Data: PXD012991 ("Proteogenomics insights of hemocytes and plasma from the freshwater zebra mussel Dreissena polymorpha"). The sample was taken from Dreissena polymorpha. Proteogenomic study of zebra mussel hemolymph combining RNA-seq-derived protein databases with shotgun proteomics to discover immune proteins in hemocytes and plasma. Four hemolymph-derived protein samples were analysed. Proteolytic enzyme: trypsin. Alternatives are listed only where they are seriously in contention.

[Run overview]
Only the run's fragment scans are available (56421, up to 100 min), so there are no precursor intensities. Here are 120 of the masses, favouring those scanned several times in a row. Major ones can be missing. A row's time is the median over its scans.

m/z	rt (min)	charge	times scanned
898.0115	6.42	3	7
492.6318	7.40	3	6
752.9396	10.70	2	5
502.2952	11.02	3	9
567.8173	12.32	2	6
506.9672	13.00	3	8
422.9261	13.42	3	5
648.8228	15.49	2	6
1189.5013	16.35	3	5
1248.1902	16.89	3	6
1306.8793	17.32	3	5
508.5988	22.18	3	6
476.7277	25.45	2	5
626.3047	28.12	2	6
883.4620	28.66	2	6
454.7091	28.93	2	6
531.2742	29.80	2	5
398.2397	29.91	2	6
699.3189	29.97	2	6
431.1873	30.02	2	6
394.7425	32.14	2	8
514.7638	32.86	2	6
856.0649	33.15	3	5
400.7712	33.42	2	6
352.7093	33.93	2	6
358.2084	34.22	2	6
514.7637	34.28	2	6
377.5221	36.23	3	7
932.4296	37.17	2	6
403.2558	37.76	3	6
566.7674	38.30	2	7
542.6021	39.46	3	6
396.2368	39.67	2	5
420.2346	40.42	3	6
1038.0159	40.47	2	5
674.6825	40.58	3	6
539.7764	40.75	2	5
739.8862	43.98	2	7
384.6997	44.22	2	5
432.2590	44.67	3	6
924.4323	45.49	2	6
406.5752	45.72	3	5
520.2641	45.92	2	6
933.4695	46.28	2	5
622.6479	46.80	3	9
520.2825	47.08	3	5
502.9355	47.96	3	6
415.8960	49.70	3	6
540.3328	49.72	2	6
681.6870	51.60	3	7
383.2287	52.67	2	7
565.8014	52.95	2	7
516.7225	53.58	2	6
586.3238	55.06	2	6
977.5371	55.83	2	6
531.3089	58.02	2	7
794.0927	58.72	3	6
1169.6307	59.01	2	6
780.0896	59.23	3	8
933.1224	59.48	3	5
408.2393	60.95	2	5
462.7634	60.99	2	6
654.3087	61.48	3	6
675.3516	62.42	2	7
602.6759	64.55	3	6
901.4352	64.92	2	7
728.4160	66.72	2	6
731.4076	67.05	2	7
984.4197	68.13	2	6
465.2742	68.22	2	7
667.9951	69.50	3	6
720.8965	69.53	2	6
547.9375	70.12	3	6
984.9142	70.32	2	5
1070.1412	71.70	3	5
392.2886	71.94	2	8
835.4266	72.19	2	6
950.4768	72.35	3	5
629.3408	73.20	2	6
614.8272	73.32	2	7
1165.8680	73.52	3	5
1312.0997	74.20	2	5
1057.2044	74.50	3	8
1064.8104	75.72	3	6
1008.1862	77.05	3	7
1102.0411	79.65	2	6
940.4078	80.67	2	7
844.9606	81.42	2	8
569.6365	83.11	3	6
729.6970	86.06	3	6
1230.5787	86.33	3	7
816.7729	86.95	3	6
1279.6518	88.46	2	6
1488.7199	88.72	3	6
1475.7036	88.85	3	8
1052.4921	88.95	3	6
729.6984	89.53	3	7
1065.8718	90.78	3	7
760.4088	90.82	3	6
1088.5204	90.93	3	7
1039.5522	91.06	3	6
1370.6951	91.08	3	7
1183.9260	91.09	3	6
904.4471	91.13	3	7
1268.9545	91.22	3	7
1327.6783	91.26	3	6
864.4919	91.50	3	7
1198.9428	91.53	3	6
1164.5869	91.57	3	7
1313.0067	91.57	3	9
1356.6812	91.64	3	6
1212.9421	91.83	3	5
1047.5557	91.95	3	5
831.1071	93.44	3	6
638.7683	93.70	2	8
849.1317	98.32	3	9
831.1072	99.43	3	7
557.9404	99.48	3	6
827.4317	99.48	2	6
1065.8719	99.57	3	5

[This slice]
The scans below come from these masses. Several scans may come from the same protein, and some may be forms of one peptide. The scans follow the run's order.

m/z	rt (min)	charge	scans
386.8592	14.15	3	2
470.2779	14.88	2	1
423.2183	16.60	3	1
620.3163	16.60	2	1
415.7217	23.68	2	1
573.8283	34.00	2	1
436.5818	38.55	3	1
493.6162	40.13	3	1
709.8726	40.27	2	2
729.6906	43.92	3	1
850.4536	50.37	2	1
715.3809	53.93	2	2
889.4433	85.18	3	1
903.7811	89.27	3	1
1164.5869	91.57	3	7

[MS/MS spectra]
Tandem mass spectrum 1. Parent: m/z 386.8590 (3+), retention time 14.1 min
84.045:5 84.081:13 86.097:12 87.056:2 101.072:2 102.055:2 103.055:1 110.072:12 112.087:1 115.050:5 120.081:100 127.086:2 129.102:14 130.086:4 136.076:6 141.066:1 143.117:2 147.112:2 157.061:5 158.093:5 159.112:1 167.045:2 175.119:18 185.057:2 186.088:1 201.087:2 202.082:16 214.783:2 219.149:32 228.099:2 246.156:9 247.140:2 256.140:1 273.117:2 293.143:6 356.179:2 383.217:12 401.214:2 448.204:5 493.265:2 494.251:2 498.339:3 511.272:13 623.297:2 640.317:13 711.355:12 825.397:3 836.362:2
Sequence: FVSNAEQHAR (prob. 99%)
From: Uncharacterized protein (DPMN_026087, A0A9D4LSK1)
Labelled peaks: 175.119 = y1, 246.156 = y2, 383.217 = y3, 511.272 = y4, 256.140 = y4^2, 640.317 = y5, 711.355 = y6, 356.179 = y6^2, 825.397 = y7, 247.140 = b2, 158.093 = y1-NH3, 493.265 = y4-H2O, 494.251 = y4-NH3, 623.297 = y5-NH3, 448.204 = b8-H2O^2, 219.149 = a2, 186.088 = internal-NA, 201.087 = internal-AE, 202.082 = internal-SN, 273.117 = internal-SNA, 84.045 = immonium E-H2O, 87.056 = immonium N, 101.072 = immonium Q, 102.055 = immonium E, 110.072 = immonium H, 112.087 = immonium R-NH3, 120.081 = immonium F

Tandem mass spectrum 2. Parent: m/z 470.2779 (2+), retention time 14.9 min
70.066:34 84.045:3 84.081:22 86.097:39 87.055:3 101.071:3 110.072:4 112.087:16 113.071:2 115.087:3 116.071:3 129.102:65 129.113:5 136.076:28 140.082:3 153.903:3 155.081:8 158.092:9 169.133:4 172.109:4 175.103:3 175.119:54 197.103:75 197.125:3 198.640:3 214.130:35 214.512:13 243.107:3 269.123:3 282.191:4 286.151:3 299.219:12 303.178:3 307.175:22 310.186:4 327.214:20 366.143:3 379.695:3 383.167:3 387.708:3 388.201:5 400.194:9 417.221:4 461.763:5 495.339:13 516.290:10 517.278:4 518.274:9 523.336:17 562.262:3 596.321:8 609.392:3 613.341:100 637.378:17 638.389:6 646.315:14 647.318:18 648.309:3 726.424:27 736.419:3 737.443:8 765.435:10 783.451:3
Sequence: GRIPVNQR (prob. 99%)
From: Dihydrolipoyl dehydrogenase (DPMN_117738, A0A9D4GJK4)
Labelled peaks: 175.119 = y1, 303.178 = y2, 417.221 = y3, 516.290 = y4, 613.341 = y5, 307.175 = y5^2, 726.424 = y6, 214.130 = b2, 327.214 = b3, 523.336 = b5, 637.378 = b6, 765.435 = b7, 158.092 = y1-NH3, 286.151 = y2-NH3, 400.194 = y3-NH3, 596.321 = y5-NH3, 197.103 = b2-NH3, 310.186 = b3-NH3, 299.219 = a3, 495.339 = a5, 737.443 = a7, 461.763 = precursor-NH3^2, 243.107 = internal-NQ, 70.066 = immonium P, 84.045 = immonium Q-NH3, 86.097 = immonium L/I, 87.055 = immonium N, 101.071 = immonium Q, 112.087 = immonium R-NH3, 129.113 = immonium R

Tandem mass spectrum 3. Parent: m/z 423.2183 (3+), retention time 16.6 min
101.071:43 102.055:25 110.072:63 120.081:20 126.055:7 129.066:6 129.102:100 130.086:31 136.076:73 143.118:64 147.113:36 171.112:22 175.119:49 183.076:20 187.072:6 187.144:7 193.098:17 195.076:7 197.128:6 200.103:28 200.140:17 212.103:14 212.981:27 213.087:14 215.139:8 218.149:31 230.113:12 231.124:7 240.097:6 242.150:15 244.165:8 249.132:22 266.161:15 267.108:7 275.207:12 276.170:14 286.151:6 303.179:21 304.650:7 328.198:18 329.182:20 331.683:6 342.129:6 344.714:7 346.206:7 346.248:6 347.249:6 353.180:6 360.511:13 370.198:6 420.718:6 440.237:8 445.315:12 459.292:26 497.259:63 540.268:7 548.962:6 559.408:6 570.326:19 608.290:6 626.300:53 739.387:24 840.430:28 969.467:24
Sequence: VAQETLEGHQR (prob. 99%)
From: Band 7 domain-containing protein (DPMN_150656, A0A9D4FI36)
Labelled peaks: 175.119 = y1, 303.179 = y2, 440.237 = y3, 497.259 = y4, 249.132 = y4^2, 626.300 = y5, 739.387 = y6, 370.198 = y6^2, 840.430 = y7, 420.718 = y7^2, 969.467 = y8, 171.112 = b2, 286.151 = y2-NH3, 608.290 = y5-H2O, 304.650 = y5-H2O^2, 540.268 = y9-H2O^2, 143.118 = a2, 101.071 = immonium Q, 102.055 = immonium E, 110.072 = immonium H

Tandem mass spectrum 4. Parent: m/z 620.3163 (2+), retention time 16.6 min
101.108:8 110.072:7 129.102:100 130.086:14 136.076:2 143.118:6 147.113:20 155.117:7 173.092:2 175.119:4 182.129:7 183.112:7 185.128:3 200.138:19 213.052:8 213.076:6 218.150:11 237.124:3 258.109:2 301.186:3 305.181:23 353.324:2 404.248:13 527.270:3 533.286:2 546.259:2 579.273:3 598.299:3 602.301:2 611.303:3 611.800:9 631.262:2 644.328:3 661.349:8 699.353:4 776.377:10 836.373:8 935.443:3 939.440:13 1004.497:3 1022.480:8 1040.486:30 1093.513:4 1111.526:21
Sequence: KATYDQEVSAK (prob. 99%)
From: Band 7 domain-containing protein (DPMN_150656, A0A9D4FI36)
Labelled peaks: 147.113 = y1, 218.150 = y2, 305.181 = y3, 404.248 = y4, 533.286 = y5, 661.349 = y6, 776.377 = y7, 939.440 = y8, 1040.486 = y9, 1111.526 = y10, 200.138 = b2, 301.186 = b3, 579.273 = b5, 836.373 = b7, 935.443 = b8, 1022.480 = b9, 1093.513 = b10, 129.102 = y1-H2O, 130.086 = y1-NH3, 644.328 = y6-NH3, 182.129 = b2-H2O, 183.112 = b2-NH3, 101.108 = a1, 611.303 = precursor-H2O^2, 611.800 = precursor-NH3^2, 173.092 = internal-AT, 258.109 = internal-QE, 136.076 = immonium Y

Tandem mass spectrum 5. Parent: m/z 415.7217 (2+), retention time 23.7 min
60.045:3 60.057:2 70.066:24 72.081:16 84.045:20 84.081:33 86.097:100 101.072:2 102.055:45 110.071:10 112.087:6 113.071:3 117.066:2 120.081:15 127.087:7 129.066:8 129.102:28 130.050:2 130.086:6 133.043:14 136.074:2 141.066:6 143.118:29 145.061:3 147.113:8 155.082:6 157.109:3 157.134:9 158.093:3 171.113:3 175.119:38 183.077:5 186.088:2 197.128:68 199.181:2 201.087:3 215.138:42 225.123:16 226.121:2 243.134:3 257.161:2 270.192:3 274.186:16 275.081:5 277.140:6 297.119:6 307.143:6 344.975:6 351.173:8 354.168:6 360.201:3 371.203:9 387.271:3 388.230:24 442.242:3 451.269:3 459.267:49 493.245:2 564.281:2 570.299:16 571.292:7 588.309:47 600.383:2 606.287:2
Sequence: ELEANVR (prob. 99%)
From: Band 7 domain-containing protein (DPMN_150656, A0A9D4FI36)
Labelled peaks: 175.119 = y1, 274.186 = y2, 388.230 = y3, 459.267 = y4, 588.309 = y5, 243.134 = b2, 157.109 = y1-H2O, 158.093 = y1-NH3, 257.161 = y2-NH3, 371.203 = y3-NH3, 442.242 = y4-NH3, 570.299 = y5-H2O, 225.123 = b2-H2O, 354.168 = b3-H2O, 102.055 = a1, 215.138 = a2, 183.077 = internal-EA-H2O, 186.088 = internal-AN, 201.087 = internal-EA, 72.081 = immonium V, 84.045 = immonium E-H2O, 86.097 = immonium L/I, 112.087 = immonium R-NH3

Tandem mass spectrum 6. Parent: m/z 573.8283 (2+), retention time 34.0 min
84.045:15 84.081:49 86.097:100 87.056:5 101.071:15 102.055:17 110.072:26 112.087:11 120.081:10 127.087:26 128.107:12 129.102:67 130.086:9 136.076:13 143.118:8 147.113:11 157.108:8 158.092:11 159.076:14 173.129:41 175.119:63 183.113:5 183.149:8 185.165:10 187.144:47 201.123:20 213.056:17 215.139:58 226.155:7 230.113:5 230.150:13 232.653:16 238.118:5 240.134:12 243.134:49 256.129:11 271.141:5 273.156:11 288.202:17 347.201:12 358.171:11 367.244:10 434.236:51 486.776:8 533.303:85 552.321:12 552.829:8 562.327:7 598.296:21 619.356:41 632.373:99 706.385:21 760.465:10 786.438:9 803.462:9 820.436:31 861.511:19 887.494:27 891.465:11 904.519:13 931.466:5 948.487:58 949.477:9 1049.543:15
Sequence: LETK[Carbamyl]VVSATR (prob. 90%)
From: Dihydrolipoyl dehydrogenase (DPMN_117738, A0A9D4GJK4)
Labelled peaks: 175.119 = y1, 347.201 = y3, 434.236 = y4, 533.303 = y5, 632.373 = y6, 904.519 = y8, 243.134 = b2, 486.776 = b9^2, 157.108 = y1-H2O, 158.092 = y1-NH3, 887.494 = y8-NH3, 215.139 = a2, 159.076 = internal-SA, 273.156 = internal-TK[Carbamyl], 84.045 = immonium E-H2O, 86.097 = immonium L/I, 102.055 = immonium E, 112.087 = immonium R-NH3

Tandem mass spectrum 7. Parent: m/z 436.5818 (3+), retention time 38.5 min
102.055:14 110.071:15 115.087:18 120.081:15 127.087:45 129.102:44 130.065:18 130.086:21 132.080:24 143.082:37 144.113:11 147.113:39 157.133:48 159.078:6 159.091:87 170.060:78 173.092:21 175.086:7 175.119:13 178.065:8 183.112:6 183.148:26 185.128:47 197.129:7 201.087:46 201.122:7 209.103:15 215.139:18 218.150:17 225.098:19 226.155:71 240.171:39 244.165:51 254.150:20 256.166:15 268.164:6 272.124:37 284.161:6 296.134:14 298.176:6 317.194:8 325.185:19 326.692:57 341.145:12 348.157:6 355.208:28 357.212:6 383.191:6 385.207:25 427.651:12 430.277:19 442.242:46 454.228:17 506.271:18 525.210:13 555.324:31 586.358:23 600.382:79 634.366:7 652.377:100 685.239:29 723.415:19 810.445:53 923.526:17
Sequence: IAAEISAPLSHAK (prob. 99%)
From: Band 7 domain-containing protein (DPMN_150656, A0A9D4FI36)
Labelled peaks: 147.113 = y1, 218.150 = y2, 355.208 = y3, 442.242 = y4, 555.324 = y5, 652.377 = y6, 326.692 = y6^2, 723.415 = y7, 810.445 = y8, 923.526 = y9, 185.128 = b2, 256.166 = b3, 385.207 = b4, 129.102 = y1-H2O, 130.086 = y1-NH3, 201.122 = y2-NH3, 634.366 = y6-H2O, 157.133 = a2, 357.212 = a4, 272.124 = internal-AAE, 296.134 = internal-SHA, 298.176 = internal-PLS, 506.271 = internal-PLSHA, 102.055 = immonium E, 110.071 = immonium H

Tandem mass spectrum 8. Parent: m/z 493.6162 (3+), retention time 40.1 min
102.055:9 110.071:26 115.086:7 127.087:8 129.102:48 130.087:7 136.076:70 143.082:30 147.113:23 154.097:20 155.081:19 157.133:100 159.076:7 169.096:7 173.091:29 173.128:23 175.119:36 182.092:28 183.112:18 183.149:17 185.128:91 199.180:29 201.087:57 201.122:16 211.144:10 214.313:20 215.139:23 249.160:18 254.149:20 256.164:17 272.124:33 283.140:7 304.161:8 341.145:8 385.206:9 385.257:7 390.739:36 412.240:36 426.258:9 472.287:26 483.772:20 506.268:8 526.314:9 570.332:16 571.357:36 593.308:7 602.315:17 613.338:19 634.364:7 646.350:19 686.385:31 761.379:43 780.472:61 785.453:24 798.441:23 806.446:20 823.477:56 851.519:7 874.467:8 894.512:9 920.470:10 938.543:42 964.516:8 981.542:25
Against scan 7, the neutral mass is about 171.10 Da heavier. Shared peaks include that scan's b2, b3, b4 and y1. Shifted by that mass, divided by the ion's charge: scan 7's y3 to 526.314 (y4 here), y4 to 613.338 (y5 here), y6 to 823.477 (y7 here), y6^2 to 412.240 (y7^2 here), y7 to 894.512 (y8 here).
Sequence: IAAEISAPLSHAK[Carbamyl]K (prob. 85%)
From: Band 7 domain-containing protein (DPMN_150656, A0A9D4FI36)
Labelled peaks: 147.113 = y1, 526.314 = y4, 613.338 = y5, 823.477 = y7, 412.240 = y7^2, 894.512 = y8, 981.542 = y9, 185.128 = b2, 256.164 = b3, 385.206 = b4, 129.102 = y1-H2O, 130.087 = y1-NH3, 806.446 = y7-NH3, 964.516 = y9-NH3, 157.133 = a2, 272.124 = internal-AAE, 506.268 = internal-PLSHA, 102.055 = immonium E, 110.071 = immonium H

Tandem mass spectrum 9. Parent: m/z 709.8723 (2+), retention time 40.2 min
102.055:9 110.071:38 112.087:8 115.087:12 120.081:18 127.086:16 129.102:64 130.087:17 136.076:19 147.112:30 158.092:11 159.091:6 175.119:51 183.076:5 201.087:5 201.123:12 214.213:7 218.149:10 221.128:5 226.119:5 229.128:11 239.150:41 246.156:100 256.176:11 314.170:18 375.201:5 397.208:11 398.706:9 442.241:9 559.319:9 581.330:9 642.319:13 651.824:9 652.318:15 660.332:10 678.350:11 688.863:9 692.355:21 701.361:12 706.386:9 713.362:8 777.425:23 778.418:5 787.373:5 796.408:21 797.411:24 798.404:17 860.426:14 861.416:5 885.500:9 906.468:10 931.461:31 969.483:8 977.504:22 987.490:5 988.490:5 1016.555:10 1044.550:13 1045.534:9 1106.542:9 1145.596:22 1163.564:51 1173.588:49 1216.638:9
Sequence: VRGEAEAFAIEAR (prob. 99%)
From: Band 7 domain-containing protein (DPMN_150656, A0A9D4FI36)
Labelled peaks: 175.119 = y1, 246.156 = y2, 375.201 = y3, 559.319 = y5, 706.386 = y6, 777.425 = y7, 906.468 = y8, 977.504 = y9, 1106.542 = y10, 1163.564 = y11, 660.332 = y12^2, 256.176 = b2, 442.241 = b4, 642.319 = b6, 713.362 = b7, 860.426 = b8, 931.461 = b9, 1044.550 = b10, 1173.588 = b11, 158.092 = y1-NH3, 229.128 = y2-NH3, 651.824 = y12-NH3^2, 239.150 = b2-NH3, 1016.555 = a10, 1145.596 = a11, 701.361 = precursor-NH3^2, 183.076 = internal-EA-H2O, 201.087 = internal-EA, 314.170 = internal-AIE, 102.055 = immonium E, 112.087 = immonium R-NH3, 120.081 = immonium F

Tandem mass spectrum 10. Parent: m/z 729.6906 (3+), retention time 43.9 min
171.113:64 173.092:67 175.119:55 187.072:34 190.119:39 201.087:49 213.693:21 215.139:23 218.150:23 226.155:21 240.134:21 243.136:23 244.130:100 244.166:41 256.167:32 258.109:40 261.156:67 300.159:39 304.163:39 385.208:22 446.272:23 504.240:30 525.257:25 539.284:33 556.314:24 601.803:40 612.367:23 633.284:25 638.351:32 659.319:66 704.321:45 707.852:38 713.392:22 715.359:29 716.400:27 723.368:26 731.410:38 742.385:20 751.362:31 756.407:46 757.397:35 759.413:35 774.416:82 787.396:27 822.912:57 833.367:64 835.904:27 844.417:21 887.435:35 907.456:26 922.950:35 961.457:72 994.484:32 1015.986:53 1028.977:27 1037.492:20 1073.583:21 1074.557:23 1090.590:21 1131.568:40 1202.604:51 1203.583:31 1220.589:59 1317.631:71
Sequence: no peptide assigned

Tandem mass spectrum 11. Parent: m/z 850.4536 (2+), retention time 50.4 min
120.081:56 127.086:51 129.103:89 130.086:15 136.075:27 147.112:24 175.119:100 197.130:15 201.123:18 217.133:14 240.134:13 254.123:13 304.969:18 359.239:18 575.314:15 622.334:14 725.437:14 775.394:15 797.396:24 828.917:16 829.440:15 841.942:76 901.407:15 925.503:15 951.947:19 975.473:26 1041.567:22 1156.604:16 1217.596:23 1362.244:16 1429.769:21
Sequence: NRVILEAEAESEAIR (prob. 99%)
From: Band 7 domain-containing protein (DPMN_150656, A0A9D4FI36)
Labelled peaks: 175.119 = y1, 359.239 = y3, 575.314 = y5, 775.394 = y7, 975.473 = y9, 1217.596 = y11, 1429.769 = y13, 725.437 = b6, 925.503 = b8, 254.123 = b2-NH3, 841.942 = precursor-NH3^2

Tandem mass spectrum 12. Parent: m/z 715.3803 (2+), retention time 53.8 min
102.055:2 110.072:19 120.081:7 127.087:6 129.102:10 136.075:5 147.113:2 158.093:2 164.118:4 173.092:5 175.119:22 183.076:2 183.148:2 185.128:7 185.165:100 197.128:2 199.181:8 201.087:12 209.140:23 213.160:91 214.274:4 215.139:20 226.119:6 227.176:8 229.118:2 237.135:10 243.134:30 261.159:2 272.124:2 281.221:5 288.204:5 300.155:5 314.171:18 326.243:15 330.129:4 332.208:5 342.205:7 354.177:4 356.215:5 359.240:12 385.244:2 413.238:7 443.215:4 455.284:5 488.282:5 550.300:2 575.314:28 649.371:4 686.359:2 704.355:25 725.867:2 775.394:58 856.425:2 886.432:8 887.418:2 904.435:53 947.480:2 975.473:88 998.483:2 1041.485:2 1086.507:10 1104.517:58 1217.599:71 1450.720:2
Relative to scan 11, the neutral mass is about 270.15 Da lighter. The peaks in common include scan 11's y1, y3, y5, y7, y9 and y11. Shifted by that mass: scan 11's b6 to 455.284 (b4 here).
Sequence: VILEAEAESEAIR (prob. 99%)
From: Band 7 domain-containing protein (DPMN_150656, A0A9D4FI36)
Labelled peaks: 175.119 = y1, 288.204 = y2, 359.240 = y3, 488.282 = y4, 575.314 = y5, 704.355 = y6, 775.394 = y7, 904.435 = y8, 975.473 = y9, 1104.517 = y10, 1217.599 = y11, 213.160 = b2, 326.243 = b3, 455.284 = b4, 158.093 = y1-NH3, 886.432 = y8-H2O, 1086.507 = y10-H2O, 185.165 = a2, 173.092 = internal-EA-CO, 183.076 = internal-EA-H2O, 185.128 = internal-AI, 199.181 = internal-IL-CO, 201.087 = internal-EA, 215.139 = internal-LE-CO, 227.176 = internal-IL, 243.134 = internal-LE, 272.124 = internal-AEA, 314.171 = internal-LEA, 330.129 = internal-EAE, 356.215 = internal-ILE, 443.215 = internal-LEAE, 102.055 = immonium E

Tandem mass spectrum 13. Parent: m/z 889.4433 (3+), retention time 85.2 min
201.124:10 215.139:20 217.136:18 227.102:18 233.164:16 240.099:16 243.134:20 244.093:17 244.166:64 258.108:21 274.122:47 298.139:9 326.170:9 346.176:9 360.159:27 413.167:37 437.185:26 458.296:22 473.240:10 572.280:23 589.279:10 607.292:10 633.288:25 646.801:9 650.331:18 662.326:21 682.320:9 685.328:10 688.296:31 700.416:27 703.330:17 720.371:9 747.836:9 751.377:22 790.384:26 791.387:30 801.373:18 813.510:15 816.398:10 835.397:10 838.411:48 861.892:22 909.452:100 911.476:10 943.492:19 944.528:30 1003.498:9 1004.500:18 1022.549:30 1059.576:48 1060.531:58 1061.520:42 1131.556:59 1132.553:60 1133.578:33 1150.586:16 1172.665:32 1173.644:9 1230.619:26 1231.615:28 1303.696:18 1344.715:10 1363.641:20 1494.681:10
Sequence: KADAWKDYQDAAMIDMILETLPK (prob. 90%)
From: Band 7 domain-containing protein (DPMN_150656, A0A9D4FI36)
Labelled peaks: 244.166 = y2, 458.296 = y4, 700.416 = y6, 813.510 = y7, 1059.576 = y9, 1172.665 = y10, 1303.696 = y11, 572.280 = b5, 646.801 = b11^2, 1363.641 = b12, 682.320 = b12^2, 1494.681 = b13, 747.836 = b13^2, 861.892 = b15^2, 1132.553 = y19-NH3^2, 298.139 = b3-NH3, 258.108 = internal-ADA, 274.122 = internal-AAM, 360.159 = internal-MID, 473.240 = internal-IDMI
Probable second peptide in the scan: LEDAGFPEADFQLVAGNVQATWER, charge 3, m/z 888.43; its peaks: 243.134 = b2, 633.288 = b6, 662.326 = y5, 790.384 = y6, 1003.498 = y8, 1131.556 = y10, 1230.619 = y11

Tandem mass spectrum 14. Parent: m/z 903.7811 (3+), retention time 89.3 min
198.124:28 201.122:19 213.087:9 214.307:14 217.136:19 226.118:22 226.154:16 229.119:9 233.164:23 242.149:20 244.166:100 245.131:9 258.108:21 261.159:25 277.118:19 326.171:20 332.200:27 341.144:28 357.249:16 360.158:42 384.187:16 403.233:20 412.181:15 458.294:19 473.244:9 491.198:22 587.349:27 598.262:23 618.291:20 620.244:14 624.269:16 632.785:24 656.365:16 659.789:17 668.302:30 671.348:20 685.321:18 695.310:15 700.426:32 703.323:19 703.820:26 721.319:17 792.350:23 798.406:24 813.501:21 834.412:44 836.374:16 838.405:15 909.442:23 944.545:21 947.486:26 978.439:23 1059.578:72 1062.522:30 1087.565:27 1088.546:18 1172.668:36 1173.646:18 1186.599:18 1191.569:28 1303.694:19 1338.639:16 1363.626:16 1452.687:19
Relative to scan 13, the neutral mass is about 43.01 Da heavier. The peaks in common include scan 13's y2, y4, y6, y7, y9, y10 and y11. Shifted by that mass, divided by the ion's charge: scan 13's b11^2 to 668.302, b12^2 to 703.820.
Sequence: [Carbamyl]-KADAWKDYQDAAMIDMILETLPK (prob. 70%); else K[Carbamyl]ADAWKDYQDAAMIDMILETLPK (prob. 15%)
From: Band 7 domain-containing protein (DPMN_150656, A0A9D4FI36)
Labelled peaks for the first candidate: 244.166 = y2, 357.249 = y3, 458.294 = y4, 587.349 = y5, 700.426 = y6, 813.501 = y7, 944.545 = y8, 1059.578 = y9, 1172.668 = y10, 1303.694 = y11, 632.785 = b10^2, 668.302 = b11^2, 703.820 = b12^2, 226.154 = y2-H2O, 226.118 = b2-NH3, 341.144 = b3-NH3, 412.181 = b4-NH3, 598.262 = b5-NH3, 624.269 = b10-NH3^2, 659.789 = b11-NH3^2, 695.310 = b12-NH3^2, 258.108 = internal-ADA, 360.158 = internal-MID, 473.244 = internal-IDMI, 491.198 = internal-MIDM

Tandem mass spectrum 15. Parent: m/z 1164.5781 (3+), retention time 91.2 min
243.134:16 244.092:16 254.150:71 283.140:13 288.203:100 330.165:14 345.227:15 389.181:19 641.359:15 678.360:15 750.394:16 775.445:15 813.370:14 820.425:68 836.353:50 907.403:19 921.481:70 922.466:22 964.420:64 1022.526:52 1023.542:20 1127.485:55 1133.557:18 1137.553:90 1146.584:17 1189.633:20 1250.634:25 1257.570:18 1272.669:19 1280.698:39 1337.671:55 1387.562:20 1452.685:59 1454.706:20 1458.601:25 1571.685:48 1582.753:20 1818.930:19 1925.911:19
Sequence: ILGVHFIGSVAGELIN[Deamidated]EAVLAMEYGASC[Carbamidomethyl]EDVAR (prob. 75%); else ILGVHFIGSVAGELINEAVLAMEYGASC[Carbamidomethyl]EDVAR via the M+1 peak (prob. 10%)
From: Dihydrolipoyl dehydrogenase (DPMN_117738, A0A9D4GJK4)
Labelled peaks for the first candidate: 345.227 = y3, 836.353 = y7, 907.403 = y8, 964.420 = y9, 1127.485 = y10, 1387.562 = y12, 1458.601 = y13, 1571.685 = y14, 1280.698 = b13

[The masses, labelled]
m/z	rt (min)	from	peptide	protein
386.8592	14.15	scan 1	FVSNAEQHAR	Uncharacterized protein (A0A9D4LSK1)
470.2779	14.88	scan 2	GRIPVNQR	Dihydrolipoyl dehydrogenase (A0A9D4GJK4)
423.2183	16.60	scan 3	VAQETLEGHQR	Band 7 domain-containing protein (A0A9D4FI36)
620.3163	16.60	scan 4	KATYDQEVSAK	Band 7 domain-containing protein (A0A9D4FI36)
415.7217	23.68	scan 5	ELEANVR	Band 7 domain-containing protein (A0A9D4FI36)
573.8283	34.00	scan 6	LETK[Carbamyl]VVSATR	Dihydrolipoyl dehydrogenase (A0A9D4GJK4)
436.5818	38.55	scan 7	IAAEISAPLSHAK	Band 7 domain-containing protein (A0A9D4FI36)
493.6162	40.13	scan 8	IAAEISAPLSHAK[Carbamyl]K	Band 7 domain-containing protein (A0A9D4FI36)
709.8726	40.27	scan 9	VRGEAEAFAIEAR	Band 7 domain-containing protein (A0A9D4FI36)
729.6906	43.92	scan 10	unlabelled	-
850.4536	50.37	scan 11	NRVILEAEAESEAIR	Band 7 domain-containing protein (A0A9D4FI36)
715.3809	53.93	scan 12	VILEAEAESEAIR	Band 7 domain-containing protein (A0A9D4FI36)
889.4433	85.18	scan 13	KADAWKDYQDAAMIDMILETLPK	Band 7 domain-containing protein (A0A9D4FI36)
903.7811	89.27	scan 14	[Carbamyl]-KADAWKDYQDAAMIDMILETLPK (site uncertain)	Band 7 domain-containing protein (A0A9D4FI36)
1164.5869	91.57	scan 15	ILGVHFIGSVAGELIN[Deamidated]EAVLAMEYGASC[Carbamidomethyl]EDVAR (uncertain)	Dihydrolipoyl dehydrogenase (A0A9D4GJK4)

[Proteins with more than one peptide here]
- Scans 2, 6 and 15: 3 peptides of Dihydrolipoyl dehydrogenase (DPMN_117738, A0A9D4GJK4). These scans cover residues 272-281, 332-339 and 447-479 of its 506 residues.
- Scans 3, 4, 5, 7, 8, 9, 11, 12, 13 and 14: 9 peptides of Band 7 domain-containing protein (DPMN_150656, A0A9D4FI36). These scans cover residues 100-110, 221-231, 279-285, 304-331 and 342-378 of its 428 residues.